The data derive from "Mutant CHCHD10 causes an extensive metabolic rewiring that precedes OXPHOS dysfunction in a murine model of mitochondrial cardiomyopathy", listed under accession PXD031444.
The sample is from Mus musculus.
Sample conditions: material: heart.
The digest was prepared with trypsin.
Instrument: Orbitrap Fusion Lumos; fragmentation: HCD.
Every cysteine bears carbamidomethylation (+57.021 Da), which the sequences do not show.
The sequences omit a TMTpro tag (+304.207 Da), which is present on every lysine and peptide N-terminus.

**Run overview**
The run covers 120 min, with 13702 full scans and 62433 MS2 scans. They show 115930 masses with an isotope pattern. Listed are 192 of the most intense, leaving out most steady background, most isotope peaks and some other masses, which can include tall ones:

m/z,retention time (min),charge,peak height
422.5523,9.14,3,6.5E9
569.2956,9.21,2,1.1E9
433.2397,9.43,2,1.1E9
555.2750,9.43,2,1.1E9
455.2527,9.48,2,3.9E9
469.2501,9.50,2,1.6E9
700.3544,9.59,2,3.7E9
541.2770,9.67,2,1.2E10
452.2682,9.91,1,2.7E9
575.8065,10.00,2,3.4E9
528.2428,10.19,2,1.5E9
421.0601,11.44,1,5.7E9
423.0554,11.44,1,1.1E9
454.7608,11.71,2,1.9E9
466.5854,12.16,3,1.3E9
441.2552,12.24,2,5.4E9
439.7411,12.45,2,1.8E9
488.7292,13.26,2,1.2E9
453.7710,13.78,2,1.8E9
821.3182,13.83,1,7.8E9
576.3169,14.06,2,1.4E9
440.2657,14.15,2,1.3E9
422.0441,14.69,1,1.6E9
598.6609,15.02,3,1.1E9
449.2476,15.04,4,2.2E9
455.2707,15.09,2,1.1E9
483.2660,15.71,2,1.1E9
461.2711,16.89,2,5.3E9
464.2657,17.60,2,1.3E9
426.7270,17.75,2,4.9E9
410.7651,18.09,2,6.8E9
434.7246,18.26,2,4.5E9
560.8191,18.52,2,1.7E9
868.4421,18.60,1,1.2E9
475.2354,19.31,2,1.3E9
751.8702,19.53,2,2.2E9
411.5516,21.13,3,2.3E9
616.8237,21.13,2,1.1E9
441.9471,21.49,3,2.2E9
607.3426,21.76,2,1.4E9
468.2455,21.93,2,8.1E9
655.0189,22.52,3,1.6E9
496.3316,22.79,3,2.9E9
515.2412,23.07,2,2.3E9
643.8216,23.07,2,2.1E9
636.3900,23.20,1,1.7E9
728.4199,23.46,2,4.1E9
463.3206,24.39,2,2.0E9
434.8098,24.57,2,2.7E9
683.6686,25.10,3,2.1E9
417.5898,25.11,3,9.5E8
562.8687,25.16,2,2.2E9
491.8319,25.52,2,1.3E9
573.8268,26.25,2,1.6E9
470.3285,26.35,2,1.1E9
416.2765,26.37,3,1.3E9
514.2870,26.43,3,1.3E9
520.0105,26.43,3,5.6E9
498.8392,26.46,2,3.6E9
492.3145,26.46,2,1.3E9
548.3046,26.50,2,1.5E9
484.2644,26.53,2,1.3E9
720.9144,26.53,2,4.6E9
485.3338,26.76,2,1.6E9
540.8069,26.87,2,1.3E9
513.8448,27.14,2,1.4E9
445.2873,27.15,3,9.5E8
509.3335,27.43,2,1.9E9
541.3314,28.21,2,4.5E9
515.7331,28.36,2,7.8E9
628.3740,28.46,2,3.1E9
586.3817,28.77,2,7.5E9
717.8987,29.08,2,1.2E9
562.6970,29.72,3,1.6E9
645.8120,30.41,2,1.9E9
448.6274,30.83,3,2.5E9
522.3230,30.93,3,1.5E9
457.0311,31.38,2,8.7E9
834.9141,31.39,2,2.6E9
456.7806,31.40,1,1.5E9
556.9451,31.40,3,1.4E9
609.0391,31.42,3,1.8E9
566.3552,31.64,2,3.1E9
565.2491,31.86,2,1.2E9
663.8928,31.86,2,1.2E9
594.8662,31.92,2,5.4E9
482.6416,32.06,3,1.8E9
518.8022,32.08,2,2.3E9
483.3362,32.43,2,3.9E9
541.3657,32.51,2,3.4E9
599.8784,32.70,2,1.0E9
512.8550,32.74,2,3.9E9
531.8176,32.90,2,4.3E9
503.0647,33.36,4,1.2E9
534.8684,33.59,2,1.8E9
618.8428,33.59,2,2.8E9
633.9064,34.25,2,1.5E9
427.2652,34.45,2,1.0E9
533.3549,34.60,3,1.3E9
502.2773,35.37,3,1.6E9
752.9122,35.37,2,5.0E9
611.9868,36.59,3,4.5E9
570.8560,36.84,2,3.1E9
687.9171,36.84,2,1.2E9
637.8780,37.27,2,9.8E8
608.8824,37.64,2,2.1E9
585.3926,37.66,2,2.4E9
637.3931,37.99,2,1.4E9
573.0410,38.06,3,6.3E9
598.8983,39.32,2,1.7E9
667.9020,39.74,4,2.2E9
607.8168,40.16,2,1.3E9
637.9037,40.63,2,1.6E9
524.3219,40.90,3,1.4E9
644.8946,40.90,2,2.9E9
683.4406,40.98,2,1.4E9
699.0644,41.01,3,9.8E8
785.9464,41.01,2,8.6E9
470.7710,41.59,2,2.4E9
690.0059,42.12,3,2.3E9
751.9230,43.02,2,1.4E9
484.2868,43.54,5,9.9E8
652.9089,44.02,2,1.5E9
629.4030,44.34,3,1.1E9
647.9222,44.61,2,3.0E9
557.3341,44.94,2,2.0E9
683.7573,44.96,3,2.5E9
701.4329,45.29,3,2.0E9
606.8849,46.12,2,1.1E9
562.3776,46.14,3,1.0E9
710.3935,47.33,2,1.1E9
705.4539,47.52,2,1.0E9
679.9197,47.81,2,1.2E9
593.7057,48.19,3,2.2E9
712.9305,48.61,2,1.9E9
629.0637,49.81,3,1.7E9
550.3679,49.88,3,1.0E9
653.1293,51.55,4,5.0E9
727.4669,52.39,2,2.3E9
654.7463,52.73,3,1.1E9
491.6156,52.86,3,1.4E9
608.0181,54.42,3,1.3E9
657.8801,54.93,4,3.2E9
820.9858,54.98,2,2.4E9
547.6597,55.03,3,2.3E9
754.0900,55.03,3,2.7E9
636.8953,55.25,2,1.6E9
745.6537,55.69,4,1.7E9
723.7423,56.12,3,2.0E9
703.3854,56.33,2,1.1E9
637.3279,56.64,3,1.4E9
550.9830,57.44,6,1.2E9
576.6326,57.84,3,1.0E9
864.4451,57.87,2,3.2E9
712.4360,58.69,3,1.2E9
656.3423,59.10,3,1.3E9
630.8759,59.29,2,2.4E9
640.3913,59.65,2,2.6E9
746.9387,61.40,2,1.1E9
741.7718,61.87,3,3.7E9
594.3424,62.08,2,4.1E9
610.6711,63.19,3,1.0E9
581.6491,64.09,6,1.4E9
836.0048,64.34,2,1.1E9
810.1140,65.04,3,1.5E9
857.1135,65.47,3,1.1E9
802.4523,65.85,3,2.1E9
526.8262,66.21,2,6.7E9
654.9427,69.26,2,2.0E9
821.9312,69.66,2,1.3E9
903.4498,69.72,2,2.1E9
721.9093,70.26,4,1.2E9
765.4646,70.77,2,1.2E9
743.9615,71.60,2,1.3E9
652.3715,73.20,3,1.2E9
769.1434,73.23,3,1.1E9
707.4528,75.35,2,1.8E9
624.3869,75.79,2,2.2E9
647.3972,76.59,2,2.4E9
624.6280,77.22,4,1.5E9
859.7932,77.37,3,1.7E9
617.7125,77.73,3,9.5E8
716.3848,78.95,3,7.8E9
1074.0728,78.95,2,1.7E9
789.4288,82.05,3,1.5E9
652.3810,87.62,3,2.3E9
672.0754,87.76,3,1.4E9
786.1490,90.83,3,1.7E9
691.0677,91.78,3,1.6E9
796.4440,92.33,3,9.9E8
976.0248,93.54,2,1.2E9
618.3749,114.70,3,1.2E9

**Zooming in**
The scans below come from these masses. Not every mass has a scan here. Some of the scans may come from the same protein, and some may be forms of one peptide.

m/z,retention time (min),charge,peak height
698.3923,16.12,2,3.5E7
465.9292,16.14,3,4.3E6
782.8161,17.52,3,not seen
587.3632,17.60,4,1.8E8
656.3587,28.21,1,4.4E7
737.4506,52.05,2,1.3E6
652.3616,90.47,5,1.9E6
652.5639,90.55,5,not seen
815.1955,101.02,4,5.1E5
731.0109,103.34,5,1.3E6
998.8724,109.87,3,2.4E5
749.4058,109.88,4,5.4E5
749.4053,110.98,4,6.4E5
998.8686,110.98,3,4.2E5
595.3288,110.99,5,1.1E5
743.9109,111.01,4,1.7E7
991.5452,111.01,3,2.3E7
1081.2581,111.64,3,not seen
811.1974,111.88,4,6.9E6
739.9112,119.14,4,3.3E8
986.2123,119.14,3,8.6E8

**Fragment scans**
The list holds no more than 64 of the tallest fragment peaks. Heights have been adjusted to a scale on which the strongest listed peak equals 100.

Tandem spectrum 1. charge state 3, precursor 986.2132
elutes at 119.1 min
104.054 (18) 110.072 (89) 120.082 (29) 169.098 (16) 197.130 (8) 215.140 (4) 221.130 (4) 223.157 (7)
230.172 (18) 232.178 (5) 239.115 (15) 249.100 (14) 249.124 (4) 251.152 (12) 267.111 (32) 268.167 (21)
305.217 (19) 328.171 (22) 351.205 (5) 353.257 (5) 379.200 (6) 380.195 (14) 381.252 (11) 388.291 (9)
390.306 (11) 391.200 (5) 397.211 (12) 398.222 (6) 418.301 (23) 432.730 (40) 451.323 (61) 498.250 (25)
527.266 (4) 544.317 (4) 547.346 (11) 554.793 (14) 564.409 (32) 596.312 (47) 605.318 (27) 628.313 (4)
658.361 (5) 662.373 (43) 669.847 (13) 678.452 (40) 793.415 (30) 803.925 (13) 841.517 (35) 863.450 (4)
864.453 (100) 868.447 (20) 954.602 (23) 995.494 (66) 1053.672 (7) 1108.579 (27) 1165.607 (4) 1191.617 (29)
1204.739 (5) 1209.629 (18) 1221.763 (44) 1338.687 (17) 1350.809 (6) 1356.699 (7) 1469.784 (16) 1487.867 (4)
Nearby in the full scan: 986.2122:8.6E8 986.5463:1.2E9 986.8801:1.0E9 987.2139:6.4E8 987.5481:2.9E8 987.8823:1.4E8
Top hit: IEDMAMLTFLHEPAVLYNLK - near certain, 99%
Ion assignments: 864.45 [b5], 110.07 [imm H], 995.49 [b6], 451.32 [y1], 1221.76 [y8], 662.37 [b3], 678.45 [y3], 841.52 [y4], 564.41 [y2], 267.11 [internal-HE], 793.42 [b4], 120.08 [imm F], 1191.62 [b8-H2O], 1108.58 [b7], 954.60 [y5], 418.30 [b1], 268.17 [internal-PAV], 868.45 [b12++], 305.22 [tag ion], 104.05 [imm M], 1209.63 [b8], 1338.69 [b9-H2O], 1469.78 [b10], 169.10 [internal-PA], 239.12 [internal-HE-CO], 380.20 [internal-LHE], 249.10 [internal-HE-H2O], 803.93 [b11++], 251.15 [internal-LH], 397.21 [internal-EPAV], 547.35 [b2], 390.31 [a1], 381.25 [internal-PAVL], 197.13 [internal-LT-H2O], 1053.67 [y6], 1356.70 [b9], 223.16 [internal-LH-CO], 398.22 [internal-FLH], 1350.81 [y9], 391.20 [internal-LYN], 658.36 [internal-PAVLYN], 1204.74 [y8-NH3], 1487.87 [y10], 221.13 [internal-TF-CO], 544.32 [internal-PAVLY], 215.14 [internal-LT], 249.12 [internal-TF], 527.27 [internal-FLHE]

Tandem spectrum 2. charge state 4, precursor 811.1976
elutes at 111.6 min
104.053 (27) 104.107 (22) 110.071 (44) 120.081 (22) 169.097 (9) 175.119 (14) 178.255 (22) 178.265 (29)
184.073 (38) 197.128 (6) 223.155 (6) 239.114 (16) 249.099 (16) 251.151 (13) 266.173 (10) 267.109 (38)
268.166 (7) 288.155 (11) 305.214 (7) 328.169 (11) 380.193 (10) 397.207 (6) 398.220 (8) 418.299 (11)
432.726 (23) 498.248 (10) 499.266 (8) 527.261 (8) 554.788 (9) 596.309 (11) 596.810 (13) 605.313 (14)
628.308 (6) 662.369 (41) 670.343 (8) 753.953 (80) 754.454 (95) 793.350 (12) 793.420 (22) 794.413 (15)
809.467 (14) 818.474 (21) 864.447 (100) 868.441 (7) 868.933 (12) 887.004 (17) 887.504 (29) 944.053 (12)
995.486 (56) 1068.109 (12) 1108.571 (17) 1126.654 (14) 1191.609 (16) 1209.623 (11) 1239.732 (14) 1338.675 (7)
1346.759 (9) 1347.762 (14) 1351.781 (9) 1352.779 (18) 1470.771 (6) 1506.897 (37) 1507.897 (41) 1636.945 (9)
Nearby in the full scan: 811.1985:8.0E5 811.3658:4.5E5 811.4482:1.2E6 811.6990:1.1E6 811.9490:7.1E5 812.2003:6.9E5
Relative to scan 1, the neutral mass is about 285.14 Da heavier. Recurring here: scan 1's b1, b3, b5, b6, b7, b8 and b12++. Moved by the same mass: that scan's y4 to 1126.65 (y6 here), y5 to 1239.73 (y7 here), y8 to 1506.90 (y10 here).
Top hit: IEDMAMLTFLHEPAVLYNLKER - near certain, 99%
Ion assignments: 864.45 [b5], 754.45 [y10++ 13C], 753.95 [y10++], 995.49 [b6], 110.07 [imm H], 662.37 [b3], 1507.90 [y10 13C], 267.11 [internal-HE], 1506.90 [y10], 887.50 [y12++ 13C], 104.05 [imm M], 120.08 [imm F], 818.47 [y11++], 1108.57 [b7], 887.00 [y12++], 239.11 [internal-HE-CO], 249.10 [internal-HE-H2O], 1191.61 [b8-H2O], 1239.73 [y7], 175.12 [y1], 1126.65 [y6], 809.47 [y11-H2O++], 251.15 [internal-LH], 1209.62 [b8], 418.30 [b1], 380.19 [internal-LHE], 169.10 [internal-PA], 527.26 [internal-FLHE], 499.27 [internal-TFLH], 398.22 [internal-FLH], 868.44 [b12++], 268.17 [internal-PAV], 305.21 [tag ion], 1338.68 [b9-H2O], 397.21 [internal-EPAV], 223.16 [internal-LH-CO]

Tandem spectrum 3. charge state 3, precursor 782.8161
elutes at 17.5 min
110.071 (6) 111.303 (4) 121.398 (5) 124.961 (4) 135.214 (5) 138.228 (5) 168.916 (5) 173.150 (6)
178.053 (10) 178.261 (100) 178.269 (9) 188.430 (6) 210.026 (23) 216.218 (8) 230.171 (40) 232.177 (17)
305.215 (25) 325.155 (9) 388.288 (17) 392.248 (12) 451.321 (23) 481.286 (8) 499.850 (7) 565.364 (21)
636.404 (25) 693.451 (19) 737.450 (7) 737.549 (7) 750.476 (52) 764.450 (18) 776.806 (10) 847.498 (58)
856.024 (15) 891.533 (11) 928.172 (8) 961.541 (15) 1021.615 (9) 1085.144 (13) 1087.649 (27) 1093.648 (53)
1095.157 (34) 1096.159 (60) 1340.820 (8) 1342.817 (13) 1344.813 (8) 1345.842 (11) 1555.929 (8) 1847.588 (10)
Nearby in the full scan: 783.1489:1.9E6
Top hit: SKKENPNANK - near certain, 99%
Ion assignments: 847.50 [y5], 750.48 [b5++], 636.40 [y3], 305.22 [tag ion], 451.32 [y1], 565.36 [y2], 693.45 [b4++], 961.54 [y6], 856.02 [b7++], 392.25 [b1], 891.53 [b8++], 776.81 [prec-H2O+++]

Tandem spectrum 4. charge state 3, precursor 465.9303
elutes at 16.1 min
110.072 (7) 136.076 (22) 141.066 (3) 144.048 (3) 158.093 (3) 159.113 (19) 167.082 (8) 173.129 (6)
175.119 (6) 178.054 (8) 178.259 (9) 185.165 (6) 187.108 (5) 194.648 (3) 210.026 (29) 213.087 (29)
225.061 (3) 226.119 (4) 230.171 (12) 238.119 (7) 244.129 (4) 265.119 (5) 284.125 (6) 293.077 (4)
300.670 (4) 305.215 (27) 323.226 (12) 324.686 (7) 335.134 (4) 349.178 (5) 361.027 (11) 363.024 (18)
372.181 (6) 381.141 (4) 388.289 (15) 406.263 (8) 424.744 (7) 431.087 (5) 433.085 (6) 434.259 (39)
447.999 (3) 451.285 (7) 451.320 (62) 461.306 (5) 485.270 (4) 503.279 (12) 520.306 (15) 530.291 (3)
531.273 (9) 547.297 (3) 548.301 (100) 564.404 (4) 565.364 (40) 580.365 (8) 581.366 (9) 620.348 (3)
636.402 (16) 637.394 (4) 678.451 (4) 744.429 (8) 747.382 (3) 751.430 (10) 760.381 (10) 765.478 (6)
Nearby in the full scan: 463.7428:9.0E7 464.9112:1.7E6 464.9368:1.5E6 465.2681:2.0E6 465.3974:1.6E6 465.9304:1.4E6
Compared with scan 3, this peptide measures about 950.66 Da lighter. The peaks in common include scan 3's y1, y2 and y3.
Top hit: ENPN(deam)ANK - near certain, 99%
Ion assignments: 548.30 [b2], 451.32 [y1], 565.36 [y2], 434.26 [b1], 213.09 [internal-PN(deam)], 305.22 [tag ion], 636.40 [y3], 520.31 [a2], 751.43 [y4], 760.38 [b4], 531.27 [b2-NH3], 406.26 [a1], 424.74 [y5++], 284.13 [internal-PN(deam)A], 530.29 [b2-H2O]

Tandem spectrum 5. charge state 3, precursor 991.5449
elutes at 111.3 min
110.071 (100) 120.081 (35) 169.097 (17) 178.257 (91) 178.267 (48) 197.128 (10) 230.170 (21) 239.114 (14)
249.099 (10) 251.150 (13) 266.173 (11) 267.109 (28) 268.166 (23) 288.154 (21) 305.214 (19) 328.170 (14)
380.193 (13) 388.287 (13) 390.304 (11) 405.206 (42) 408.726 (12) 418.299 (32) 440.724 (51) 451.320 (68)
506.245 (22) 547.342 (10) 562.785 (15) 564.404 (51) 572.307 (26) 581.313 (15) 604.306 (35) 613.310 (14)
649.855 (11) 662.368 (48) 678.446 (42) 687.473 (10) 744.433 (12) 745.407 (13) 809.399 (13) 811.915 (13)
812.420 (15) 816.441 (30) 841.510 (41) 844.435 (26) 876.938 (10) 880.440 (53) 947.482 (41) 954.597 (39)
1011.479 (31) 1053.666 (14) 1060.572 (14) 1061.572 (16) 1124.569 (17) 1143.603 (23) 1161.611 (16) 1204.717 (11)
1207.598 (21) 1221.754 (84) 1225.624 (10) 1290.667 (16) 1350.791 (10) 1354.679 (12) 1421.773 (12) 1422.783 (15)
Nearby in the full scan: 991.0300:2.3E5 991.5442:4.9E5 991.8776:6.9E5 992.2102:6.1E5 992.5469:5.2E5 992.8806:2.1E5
Against scan 1, the neutral mass is about 16.00 Da heavier. The peaks in common include scan 1's y1, y2, y3, y4, y5, y6, y8 and y9. Shifted by that mass: that scan's b4 to 809.40, b5 to 880.44, b6 to 1011.48, b7 to 1124.57, b8 to 1225.62.
Top hit: IEDM(ox)AMLTFLHEPAVLYNLK - near certain, 99%
Ion assignments: 110.07 [imm H], 1221.75 [y8], 451.32 [y1], 880.44 [b5], 564.40 [y2], 662.37 [b3], 678.45 [y3], 841.51 [y4], 947.48 [b6-CH4SO], 954.60 [y5], 120.08 [imm F], 418.30 [b1], 1011.48 [b6], 816.44 [b5-CH4SO], 267.11 [internal-HE], 268.17 [internal-PAV], 1207.60 [b8-H2O], 305.21 [tag ion], 1124.57 [b7], 169.10 [internal-PA], 1061.57 [b7-CH4SO 13C], 1161.61 [b8-CH4SO], 1422.78 [b10-CH4SO 13C], 812.42 [b11++ 13C], 1060.57 [b7-CH4SO], 239.11 [internal-HE-CO], 1053.67 [y6], 745.41 [b4-CH4SO], 380.19 [internal-LHE], 809.40 [b4], 251.15 [internal-LH], 811.92 [b11++], 1421.77 [b10-CH4SO], 1354.68 [b9-H2O], 744.43 [y10++], 390.30 [a1], 1204.72 [y8-NH3], 1225.62 [b8], 1350.79 [y9], 547.34 [b2], 249.10 [internal-HE-H2O]

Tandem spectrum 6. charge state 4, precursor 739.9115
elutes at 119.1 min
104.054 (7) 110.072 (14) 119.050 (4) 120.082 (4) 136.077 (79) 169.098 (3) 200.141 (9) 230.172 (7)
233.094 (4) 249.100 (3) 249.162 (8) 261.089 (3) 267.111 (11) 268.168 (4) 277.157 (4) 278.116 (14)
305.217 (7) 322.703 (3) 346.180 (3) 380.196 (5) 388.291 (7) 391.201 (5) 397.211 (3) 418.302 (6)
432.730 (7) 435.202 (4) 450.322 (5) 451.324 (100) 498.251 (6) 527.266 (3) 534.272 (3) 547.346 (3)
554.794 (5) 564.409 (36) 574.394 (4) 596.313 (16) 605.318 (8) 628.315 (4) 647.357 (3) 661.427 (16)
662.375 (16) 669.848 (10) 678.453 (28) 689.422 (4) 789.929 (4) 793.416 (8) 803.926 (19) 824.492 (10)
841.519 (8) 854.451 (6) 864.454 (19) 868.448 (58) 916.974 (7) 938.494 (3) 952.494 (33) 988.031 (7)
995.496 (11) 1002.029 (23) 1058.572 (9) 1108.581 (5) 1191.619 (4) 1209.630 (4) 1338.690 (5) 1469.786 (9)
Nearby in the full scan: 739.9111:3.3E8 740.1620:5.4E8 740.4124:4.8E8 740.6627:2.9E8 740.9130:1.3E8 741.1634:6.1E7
Same neutral mass as scan 1, in a different charge state and at about the same time. The peaks in common include scan 1's b8, b10, b11++, b12++, y1, y2, y3 and y4.
Top hit: IEDMAMLTFLHEPAVLYNLK - near certain, 99%
Ion assignments: 451.32 [y1], 136.08 [imm Y], 868.45 [b12++], 564.41 [y2], 952.49 [b14++], 678.45 [y3], 1002.03 [b15++], 864.45 [b5], 803.93 [b11++], 661.43 [y3-NH3], 662.38 [b3], 110.07 [imm H], 278.12 [internal-YN], 995.50 [b6], 267.11 [internal-HE], 824.49 [y4-NH3], 1058.57 [b16++], 1469.79 [b10], 841.52 [y4], 793.42 [b4], 249.16 [internal-LY-CO], 916.97 [b13++], 305.22 [tag ion], 104.05 [imm M], 418.30 [b1], 1108.58 [b7], 380.20 [internal-LHE], 391.20 [internal-LYN], 1338.69 [b9-H2O], 435.20 [internal-HEPA], 1209.63 [b8], 268.17 [internal-PAV], 1191.62 [b8-H2O], 120.08 [imm F], 277.16 [internal-LY], 547.35 [b2], 397.21 [internal-EPAV], 249.10 [internal-HE-H2O], 527.27 [internal-FLHE], 169.10 [internal-PA]

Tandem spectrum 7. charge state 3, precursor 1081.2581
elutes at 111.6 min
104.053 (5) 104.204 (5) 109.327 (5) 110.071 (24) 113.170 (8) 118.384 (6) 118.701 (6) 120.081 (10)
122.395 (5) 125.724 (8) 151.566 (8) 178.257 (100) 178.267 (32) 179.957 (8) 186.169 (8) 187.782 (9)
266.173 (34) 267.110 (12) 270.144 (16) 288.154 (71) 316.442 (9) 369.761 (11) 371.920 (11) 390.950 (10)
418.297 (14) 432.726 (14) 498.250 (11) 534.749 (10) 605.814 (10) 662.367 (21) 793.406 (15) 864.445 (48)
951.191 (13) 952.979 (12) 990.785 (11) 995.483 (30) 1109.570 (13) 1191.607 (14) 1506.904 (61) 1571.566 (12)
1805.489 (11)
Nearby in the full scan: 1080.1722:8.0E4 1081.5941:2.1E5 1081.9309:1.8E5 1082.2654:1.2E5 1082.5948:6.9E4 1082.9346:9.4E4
Same neutral mass as scan 2, in a different charge state and at about the same time. Shared peaks include that scan's b1, b3, b5, b6 and y10.
Top hit: IEDMAMLTFLHEPAVLYNLKER - very likely, 90%
Ion assignments: 1506.90 [y10], 864.45 [b5], 995.48 [b6], 110.07 [imm H], 662.37 [b3], 793.41 [b4], 1191.61 [b8-H2O], 418.30 [b1], 120.08 [imm F], 104.05 [imm M]

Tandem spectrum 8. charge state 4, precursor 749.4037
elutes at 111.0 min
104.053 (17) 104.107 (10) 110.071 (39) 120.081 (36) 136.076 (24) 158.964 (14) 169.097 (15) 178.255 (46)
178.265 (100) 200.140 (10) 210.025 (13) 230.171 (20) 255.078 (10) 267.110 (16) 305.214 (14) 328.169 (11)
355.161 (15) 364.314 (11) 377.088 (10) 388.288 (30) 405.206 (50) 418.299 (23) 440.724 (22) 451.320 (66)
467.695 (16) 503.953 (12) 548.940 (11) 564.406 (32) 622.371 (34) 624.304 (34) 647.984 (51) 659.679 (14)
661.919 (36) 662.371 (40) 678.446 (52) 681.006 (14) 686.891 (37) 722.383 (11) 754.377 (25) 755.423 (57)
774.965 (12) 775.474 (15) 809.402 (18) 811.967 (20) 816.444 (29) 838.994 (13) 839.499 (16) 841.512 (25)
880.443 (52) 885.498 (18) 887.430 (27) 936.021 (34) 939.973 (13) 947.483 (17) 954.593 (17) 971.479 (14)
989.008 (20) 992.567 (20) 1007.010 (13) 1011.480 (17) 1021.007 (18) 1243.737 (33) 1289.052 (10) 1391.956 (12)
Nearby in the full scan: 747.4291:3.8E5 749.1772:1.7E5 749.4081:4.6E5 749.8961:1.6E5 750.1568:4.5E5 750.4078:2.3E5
Compared with scan 5, the neutral mass is about 21.97 Da heavier. Recurring here: that scan's b4, b5, b6, y1, y2, y3, y4 and y5. Shifted by that mass, divided by the ion's charge: that scan's y10++ to 755.42.
Top hit: IEDM(ox)AMLTFLHEPAVLYNLK + a sodium ion in place of a proton (+21.982 Da) (site open) - very likely, 90%
Ion assignments: 451.32 [y1], 755.42 [y10++], 678.45 [y3], 880.44 [b5], 662.37 [b3], 110.07 [imm H], 686.89 [y9++], 120.08 [imm F], 936.02 [y13++], 564.41 [y2], 816.44 [b5-CH4SO], 887.43 [b12++], 841.51 [y4], 136.08 [imm Y], 418.30 [b1], 992.57 [y14++], 811.97 [y11++], 1021.01 [b15++], 885.50 [y12++], 809.40 [b4], 1011.48 [b6], 947.48 [b6-CH4SO], 104.05 [imm M], 954.59 [y5], 169.10 [internal-PA], 305.21 [tag ion], 971.48 [b14++], 503.95 [y10+++]

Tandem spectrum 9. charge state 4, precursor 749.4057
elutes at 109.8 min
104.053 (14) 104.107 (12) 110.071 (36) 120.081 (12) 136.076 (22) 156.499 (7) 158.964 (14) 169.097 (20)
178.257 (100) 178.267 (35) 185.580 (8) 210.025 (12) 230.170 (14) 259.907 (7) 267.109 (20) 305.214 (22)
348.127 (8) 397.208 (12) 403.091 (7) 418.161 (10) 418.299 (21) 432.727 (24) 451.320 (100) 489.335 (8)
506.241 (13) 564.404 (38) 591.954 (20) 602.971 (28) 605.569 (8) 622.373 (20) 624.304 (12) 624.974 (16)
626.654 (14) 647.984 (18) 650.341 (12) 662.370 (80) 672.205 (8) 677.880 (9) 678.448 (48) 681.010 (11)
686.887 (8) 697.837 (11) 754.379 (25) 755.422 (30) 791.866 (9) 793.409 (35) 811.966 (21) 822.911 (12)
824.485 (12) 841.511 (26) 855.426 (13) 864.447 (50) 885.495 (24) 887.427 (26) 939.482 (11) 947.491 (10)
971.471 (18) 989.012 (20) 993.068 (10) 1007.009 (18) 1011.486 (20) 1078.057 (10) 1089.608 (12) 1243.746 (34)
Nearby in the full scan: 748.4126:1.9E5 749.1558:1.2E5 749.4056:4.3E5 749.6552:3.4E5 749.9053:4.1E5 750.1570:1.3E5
The same precursor as scan 8. A modification may sit on another residue here, which would move the fragments between the two sites. Recurring here: that scan's y1, y2, y3, y4, y9++, y10++, y11++ and y12++.
Top hit: IEDMAM(ox)LTFLHEPAVLYNLK, carrying a sodium ion in place of a proton (+21.982 Da) at an undetermined site - very likely, 90%
Ion assignments: 451.32 [y1], 662.37 [b3], 864.45 [b5], 678.45 [y3], 564.40 [y2], 110.07 [imm H], 793.41 [b4], 755.42 [y10++], 887.43 [b12++], 841.51 [y4], 885.50 [y12++], 305.21 [tag ion], 136.08 [imm Y], 811.97 [y11++], 418.30 [b1], 169.10 [internal-PA], 1011.49 [b6], 971.47 [b14++], 104.05 [imm M], 120.08 [imm F], 824.49 [y4-NH3], 677.88 [y9-H2O++], 686.89 [y9++]

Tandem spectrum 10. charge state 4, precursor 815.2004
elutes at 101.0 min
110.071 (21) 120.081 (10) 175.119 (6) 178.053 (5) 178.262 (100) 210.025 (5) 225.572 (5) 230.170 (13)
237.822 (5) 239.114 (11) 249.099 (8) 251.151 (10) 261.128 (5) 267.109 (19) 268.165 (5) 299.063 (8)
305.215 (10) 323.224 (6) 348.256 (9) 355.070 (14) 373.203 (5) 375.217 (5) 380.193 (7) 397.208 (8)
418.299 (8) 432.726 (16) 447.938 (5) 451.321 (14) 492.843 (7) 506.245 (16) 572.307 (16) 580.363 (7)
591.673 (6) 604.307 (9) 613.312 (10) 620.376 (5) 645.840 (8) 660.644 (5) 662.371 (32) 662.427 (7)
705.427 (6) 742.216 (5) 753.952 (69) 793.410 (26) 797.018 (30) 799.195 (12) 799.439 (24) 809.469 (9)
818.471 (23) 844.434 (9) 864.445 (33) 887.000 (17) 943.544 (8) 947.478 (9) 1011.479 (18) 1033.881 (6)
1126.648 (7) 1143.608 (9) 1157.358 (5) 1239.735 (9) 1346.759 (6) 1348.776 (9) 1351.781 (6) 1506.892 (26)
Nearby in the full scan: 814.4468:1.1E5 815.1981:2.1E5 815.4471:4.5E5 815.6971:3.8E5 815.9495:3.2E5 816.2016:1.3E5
Against scan 2, this peptide measures about 16.01 Da heavier. The peaks in common include scan 2's b5, y1, y6, y7, y10, y10++, y11++ and y12++. Shifted by that mass: scan 2's b6 to 1011.48.
Top hit: IEDMAM(ox)LTFLHEPAVLYNLKER - near certain, 99%
Ion assignments: 753.95 [y10++], 864.45 [b5], 662.37 [b3], 793.41 [b4], 1506.89 [y10], 799.44 [prec-CH4SO++++ 13C], 818.47 [y11++], 110.07 [imm H], 267.11 [internal-HE], 1011.48 [b6], 887.00 [y12++], 799.20 [prec-CH4SO++++], 239.11 [internal-HE-CO], 120.08 [imm F], 251.15 [internal-LH], 305.22 [tag ion], 809.47 [y11-H2O++], 947.48 [b6-CH4SO], 1239.74 [y7], 943.54 [y13++], 397.21 [internal-EPAV], 249.10 [internal-HE-H2O], 418.30 [b1], 380.19 [internal-LHE], 1126.65 [y6], 175.12 [y1], 705.43 [y9++], 591.67 [y12+++], 261.13 [internal-M(ox)L], 268.17 [internal-PAV], 620.38 [y7++]

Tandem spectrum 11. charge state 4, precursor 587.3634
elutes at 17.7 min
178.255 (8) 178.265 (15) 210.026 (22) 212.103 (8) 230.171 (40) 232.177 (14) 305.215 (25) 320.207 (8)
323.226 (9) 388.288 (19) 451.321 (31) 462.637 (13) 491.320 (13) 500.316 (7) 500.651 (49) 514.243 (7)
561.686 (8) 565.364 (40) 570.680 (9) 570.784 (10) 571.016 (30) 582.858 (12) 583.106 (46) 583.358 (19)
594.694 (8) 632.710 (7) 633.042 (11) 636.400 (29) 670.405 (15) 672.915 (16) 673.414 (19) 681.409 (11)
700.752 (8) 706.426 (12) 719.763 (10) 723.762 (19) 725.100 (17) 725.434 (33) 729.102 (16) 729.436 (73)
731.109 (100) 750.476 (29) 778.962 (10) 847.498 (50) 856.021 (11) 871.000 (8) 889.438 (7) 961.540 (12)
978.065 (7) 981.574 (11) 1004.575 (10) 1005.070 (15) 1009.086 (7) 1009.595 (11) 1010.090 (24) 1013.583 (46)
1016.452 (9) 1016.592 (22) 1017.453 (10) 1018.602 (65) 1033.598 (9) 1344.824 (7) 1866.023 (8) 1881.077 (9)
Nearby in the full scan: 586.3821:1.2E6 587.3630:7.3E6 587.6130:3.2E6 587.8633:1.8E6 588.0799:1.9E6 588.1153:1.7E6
Same neutral mass as scan 3, in a different charge state and at about the same time. Recurring here: scan 3's b5++, b7++, y1, y2, y3, y5 and y6.
Top hit: SKKENPNANK - near certain, 98%
Ion assignments: 847.50 [y5], 500.65 [b5+++], 583.11 [prec-NH3++++], 565.36 [y2], 451.32 [y1], 571.02 [b7+++], 636.40 [y3], 750.48 [b5++], 305.22 [tag ion], 583.36 [prec-NH3++++ 13C], 462.64 [b4+++], 582.86 [prec-H2O++++], 961.54 [y6], 633.04 [b9+++ 13C], 856.02 [b7++], 594.69 [b8+++], 632.71 [b9+++]

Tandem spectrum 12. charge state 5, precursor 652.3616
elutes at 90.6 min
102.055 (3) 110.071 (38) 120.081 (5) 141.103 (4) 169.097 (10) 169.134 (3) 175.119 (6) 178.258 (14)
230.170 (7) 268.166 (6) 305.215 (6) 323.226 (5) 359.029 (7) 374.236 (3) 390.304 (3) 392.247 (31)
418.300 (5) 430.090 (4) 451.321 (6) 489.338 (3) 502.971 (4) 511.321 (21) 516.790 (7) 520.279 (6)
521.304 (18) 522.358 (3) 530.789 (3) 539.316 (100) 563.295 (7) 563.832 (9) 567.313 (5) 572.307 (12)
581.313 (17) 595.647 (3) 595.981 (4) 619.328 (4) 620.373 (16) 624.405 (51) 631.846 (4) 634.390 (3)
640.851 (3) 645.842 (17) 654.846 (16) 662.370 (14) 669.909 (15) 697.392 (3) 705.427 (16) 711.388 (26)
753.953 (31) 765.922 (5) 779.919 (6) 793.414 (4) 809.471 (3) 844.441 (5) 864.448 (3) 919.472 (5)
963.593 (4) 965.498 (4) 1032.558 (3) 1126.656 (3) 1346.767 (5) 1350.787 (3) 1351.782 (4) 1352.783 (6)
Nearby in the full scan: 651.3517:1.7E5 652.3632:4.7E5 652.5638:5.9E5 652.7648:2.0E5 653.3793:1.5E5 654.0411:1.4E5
Same neutral mass as scan 10, in a different charge state, but 10 min earlier. Recurring here: that scan's b3, b4, b5, y1, y6, y7++, y9++ and y10++.
Top hit: IEDMAM(ox)LTFLHEPAVLYNLKER - near certain, 98%
Ion assignments: 110.07 [imm H], 753.95 [y10++], 705.43 [y9++], 620.37 [y7++], 669.91 [y8++], 662.37 [b3], 563.83 [y6++], 268.17 [internal-PAV], 305.22 [tag ion], 175.12 [y1], 120.08 [imm F], 418.30 [b1], 502.97 [y10+++], 793.41 [b4], 963.59 [y5], 102.06 [imm E], 864.45 [b5], 390.30 [a1], 809.47 [y11-H2O++], 1126.66 [y6]

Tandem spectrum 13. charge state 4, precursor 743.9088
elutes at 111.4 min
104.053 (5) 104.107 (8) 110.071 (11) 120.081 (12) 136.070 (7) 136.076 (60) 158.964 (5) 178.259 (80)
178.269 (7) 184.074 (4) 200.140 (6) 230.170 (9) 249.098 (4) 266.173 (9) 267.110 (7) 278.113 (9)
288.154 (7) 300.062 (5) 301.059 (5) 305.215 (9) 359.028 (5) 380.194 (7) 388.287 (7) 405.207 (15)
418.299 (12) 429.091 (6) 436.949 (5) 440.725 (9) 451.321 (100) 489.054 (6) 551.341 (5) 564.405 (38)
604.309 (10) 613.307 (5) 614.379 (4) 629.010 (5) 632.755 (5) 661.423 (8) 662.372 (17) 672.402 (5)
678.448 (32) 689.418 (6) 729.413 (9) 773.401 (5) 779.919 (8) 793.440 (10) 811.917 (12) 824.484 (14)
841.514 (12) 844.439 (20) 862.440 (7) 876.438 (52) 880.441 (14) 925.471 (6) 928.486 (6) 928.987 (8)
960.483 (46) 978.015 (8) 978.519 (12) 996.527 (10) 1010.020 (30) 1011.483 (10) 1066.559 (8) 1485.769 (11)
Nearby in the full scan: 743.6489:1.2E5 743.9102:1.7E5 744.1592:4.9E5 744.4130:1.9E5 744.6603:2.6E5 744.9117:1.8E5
Same neutral mass as scan 5, in a different charge state and at about the same time. Recurring here: that scan's b3, b5, b6, b11++, y1, y2, y3 and y4.
Top hit: IEDM(ox)AMLTFLHEPAVLYNLK - near certain, 99%
Ion assignments: 451.32 [y1], 136.08 [imm Y], 876.44 [b12++], 960.48 [b14++], 564.41 [y2], 678.45 [y3], 1010.02 [b15++], 662.37 [b3], 880.44 [b5], 824.48 [y4-NH3], 841.51 [y4], 811.92 [b11++], 418.30 [b1], 120.08 [imm F], 1485.77 [b10], 110.07 [imm H], 1011.48 [b6], 278.11 [internal-YN], 305.22 [tag ion], 1066.56 [b16++], 661.42 [y3-NH3], 862.44 [b5-H2O], 380.19 [internal-LHE], 267.11 [internal-HE], 104.05 [imm M], 249.10 [internal-HE-H2O]

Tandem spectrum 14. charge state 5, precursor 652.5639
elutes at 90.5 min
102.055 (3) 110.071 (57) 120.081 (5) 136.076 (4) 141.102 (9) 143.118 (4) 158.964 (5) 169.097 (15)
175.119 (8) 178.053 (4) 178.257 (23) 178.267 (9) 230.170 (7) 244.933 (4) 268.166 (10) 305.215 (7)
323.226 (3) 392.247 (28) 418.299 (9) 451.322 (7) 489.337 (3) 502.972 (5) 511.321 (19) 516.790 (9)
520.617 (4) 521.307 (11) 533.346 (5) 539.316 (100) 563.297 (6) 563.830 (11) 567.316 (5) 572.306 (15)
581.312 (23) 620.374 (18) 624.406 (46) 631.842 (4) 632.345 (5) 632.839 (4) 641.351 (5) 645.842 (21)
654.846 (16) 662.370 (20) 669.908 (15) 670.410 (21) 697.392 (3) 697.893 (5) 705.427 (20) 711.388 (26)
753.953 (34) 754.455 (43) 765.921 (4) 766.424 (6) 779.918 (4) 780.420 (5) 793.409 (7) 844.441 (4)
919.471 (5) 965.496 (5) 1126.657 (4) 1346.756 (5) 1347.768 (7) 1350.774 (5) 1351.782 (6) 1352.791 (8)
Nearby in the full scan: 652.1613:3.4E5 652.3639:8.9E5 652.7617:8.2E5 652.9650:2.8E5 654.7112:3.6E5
Top hit: IEDMAM(ox)LTFLHEPAVLYNLKER isolated at M+1 - likely, 70%; alternatively IEDMAMLTFLH(ox)EPAVLYNLKER isolated at M+1 - long shot, 5%
Ion assignments (best match): 110.07 [imm H], 754.46 [y10++ 13C], 753.95 [y10++], 670.41 [y8++ 13C], 705.43 [y9++], 662.37 [b3], 620.37 [y7++], 669.91 [y8++], 563.83 [y6++], 268.17 [internal-PAV], 418.30 [b1], 175.12 [y1], 305.22 [tag ion], 793.41 [b4], 120.08 [imm F], 502.97 [y10+++], 136.08 [imm Y], 1126.66 [y6], 102.06 [imm E]

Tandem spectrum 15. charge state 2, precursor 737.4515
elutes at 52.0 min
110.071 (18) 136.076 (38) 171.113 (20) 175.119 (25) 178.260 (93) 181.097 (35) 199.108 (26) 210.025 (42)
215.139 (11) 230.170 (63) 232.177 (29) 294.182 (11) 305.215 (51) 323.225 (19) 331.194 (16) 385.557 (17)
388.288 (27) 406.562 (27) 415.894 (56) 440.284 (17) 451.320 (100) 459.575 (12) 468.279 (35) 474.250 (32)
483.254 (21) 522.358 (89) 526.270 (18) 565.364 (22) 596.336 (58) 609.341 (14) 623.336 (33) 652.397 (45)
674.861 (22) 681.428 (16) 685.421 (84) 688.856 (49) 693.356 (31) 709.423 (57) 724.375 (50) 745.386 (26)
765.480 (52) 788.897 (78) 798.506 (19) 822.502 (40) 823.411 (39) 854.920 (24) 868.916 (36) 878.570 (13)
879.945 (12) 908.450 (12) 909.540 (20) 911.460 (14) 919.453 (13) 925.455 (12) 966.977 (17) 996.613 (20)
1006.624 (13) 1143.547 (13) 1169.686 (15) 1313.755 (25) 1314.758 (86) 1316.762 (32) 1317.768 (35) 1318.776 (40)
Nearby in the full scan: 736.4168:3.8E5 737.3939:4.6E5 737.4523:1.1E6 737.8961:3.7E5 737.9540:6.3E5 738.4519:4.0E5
Top hit: YQILSNK - near certain, 98%
Ion assignments: 451.32 [y1], 596.34 [b2], 709.42 [b3], 765.48 [y4], 305.22 [tag ion], 652.40 [y3], 822.50 [b4], 136.08 [imm Y], 468.28 [b1], 565.36 [y2], 909.54 [b5], 440.28 [a1], 681.43 [a3], 1006.62 [y6], 878.57 [y5]

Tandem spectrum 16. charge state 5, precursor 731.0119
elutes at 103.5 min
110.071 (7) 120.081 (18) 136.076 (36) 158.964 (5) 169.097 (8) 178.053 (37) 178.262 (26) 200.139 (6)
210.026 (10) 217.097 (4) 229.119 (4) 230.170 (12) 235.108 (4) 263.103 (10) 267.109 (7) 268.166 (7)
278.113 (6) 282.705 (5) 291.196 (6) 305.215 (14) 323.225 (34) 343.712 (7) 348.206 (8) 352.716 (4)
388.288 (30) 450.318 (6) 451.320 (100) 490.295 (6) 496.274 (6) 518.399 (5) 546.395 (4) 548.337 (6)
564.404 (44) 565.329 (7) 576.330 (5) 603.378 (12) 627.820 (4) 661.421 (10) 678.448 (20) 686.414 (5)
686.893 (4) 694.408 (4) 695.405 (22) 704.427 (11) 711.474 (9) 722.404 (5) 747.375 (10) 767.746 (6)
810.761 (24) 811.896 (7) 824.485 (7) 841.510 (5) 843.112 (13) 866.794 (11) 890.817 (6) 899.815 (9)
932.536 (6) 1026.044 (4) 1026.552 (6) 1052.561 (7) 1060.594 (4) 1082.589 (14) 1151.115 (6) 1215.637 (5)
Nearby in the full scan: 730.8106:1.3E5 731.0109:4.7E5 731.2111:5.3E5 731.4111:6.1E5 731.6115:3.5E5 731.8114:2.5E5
Against scan 1, this peptide measures about 694.41 Da heavier. The peaks in common include that scan's y1, y2, y3 and y4. Shifted by that mass, divided by the ion's charge: that scan's b11++ to 1151.12 (b14++ here), b12++ to 1215.64 (b15++ here).
Top hit: FDKIEDMAMLTFLHEPAVLYNLK - near certain, 99%
Ion assignments: 451.32 [y1], 564.40 [y2], 136.08 [imm Y], 810.76 [b15+++], 678.45 [y3], 120.08 [imm F], 305.22 [tag ion], 1082.59 [b13++], 843.11 [b16+++], 866.79 [b17+++], 661.42 [y3-NH3], 899.82 [b18+++], 169.10 [internal-PA], 824.49 [y4-NH3], 110.07 [imm H], 267.11 [internal-HE], 268.17 [internal-PAV], 548.34 [b4-NH3++], 767.75 [b14+++], 1151.12 [b14++], 278.11 [internal-YN], 1026.55 [b12++ 13C], 282.71 [y2++], 1215.64 [b15++], 841.51 [y4], 1026.04 [b12++], 546.40 [y2-H2O]

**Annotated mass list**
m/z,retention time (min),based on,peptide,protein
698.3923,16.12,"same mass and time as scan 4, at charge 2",ENPN(deam)ANK,Myh6
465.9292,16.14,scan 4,ENPN(deam)ANK,Myh6
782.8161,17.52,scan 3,SKKENPNANK,Myh6
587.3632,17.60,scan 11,SKKENPNANK,Myh6
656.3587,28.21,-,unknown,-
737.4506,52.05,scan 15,YQILSNK,Myh6 (or a close relative)
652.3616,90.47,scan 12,IEDMAM(ox)LTFLHEPAVLYNLKER,Myh6 (or a close relative)
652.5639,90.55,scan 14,IEDMAM(ox)LTFLHEPAVLYNLKER isolated at M+1 (uncertain),"Myh6 (or a close relative), if the peptide is right"
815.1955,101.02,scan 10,IEDMAM(ox)LTFLHEPAVLYNLKER,Myh6 (or a close relative)
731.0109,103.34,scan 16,FDKIEDMAMLTFLHEPAVLYNLK,Myh6 (or a close relative)
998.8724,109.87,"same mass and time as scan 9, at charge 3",IEDMAM(ox)LTFLHEPAVLYNLK + a sodium ion in place of a proton (+21.982 Da) (site open),Myh6 (or a close relative)
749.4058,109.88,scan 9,"IEDMAM(ox)LTFLHEPAVLYNLK plus a sodium ion in place of a proton (+21.982 Da), site not determined",Myh6 (or a close relative)
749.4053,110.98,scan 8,IEDM(ox)AMLTFLHEPAVLYNLK with a sodium ion in place of a proton (+21.982 Da); the site is not settled,Myh6 (or a close relative)
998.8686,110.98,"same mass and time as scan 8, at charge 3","IEDM(ox)AMLTFLHEPAVLYNLK and a sodium ion in place of a proton (+21.982 Da), position not fixed by the fragments",Myh6 (or a close relative)
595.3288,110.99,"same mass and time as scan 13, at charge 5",IEDM(ox)AMLTFLHEPAVLYNLK,Myh6 (or a close relative)
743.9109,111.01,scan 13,IEDM(ox)AMLTFLHEPAVLYNLK,Myh6 (or a close relative)
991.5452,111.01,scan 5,IEDM(ox)AMLTFLHEPAVLYNLK,Myh6 (or a close relative)
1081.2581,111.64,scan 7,IEDMAMLTFLHEPAVLYNLKER,Myh6 (or a close relative)
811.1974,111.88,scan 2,IEDMAMLTFLHEPAVLYNLKER,Myh6 (or a close relative)
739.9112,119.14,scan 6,IEDMAMLTFLHEPAVLYNLK,Myh6 (or a close relative)
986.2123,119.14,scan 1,IEDMAMLTFLHEPAVLYNLK,Myh6 (or a close relative)

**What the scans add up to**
- Scans 1, 2, 3, 4, 5, 6, 7, 8, 9, 10, 11, 12, 13, 15 and 16: 6 peptides of Myosin-6 (Myh6, Q02566). These scans cover residues 84-108, 205-214 and 288-294 of its 1938 residues. 4 of the peptides could also come from a close relative. Scan 14 may belong here too.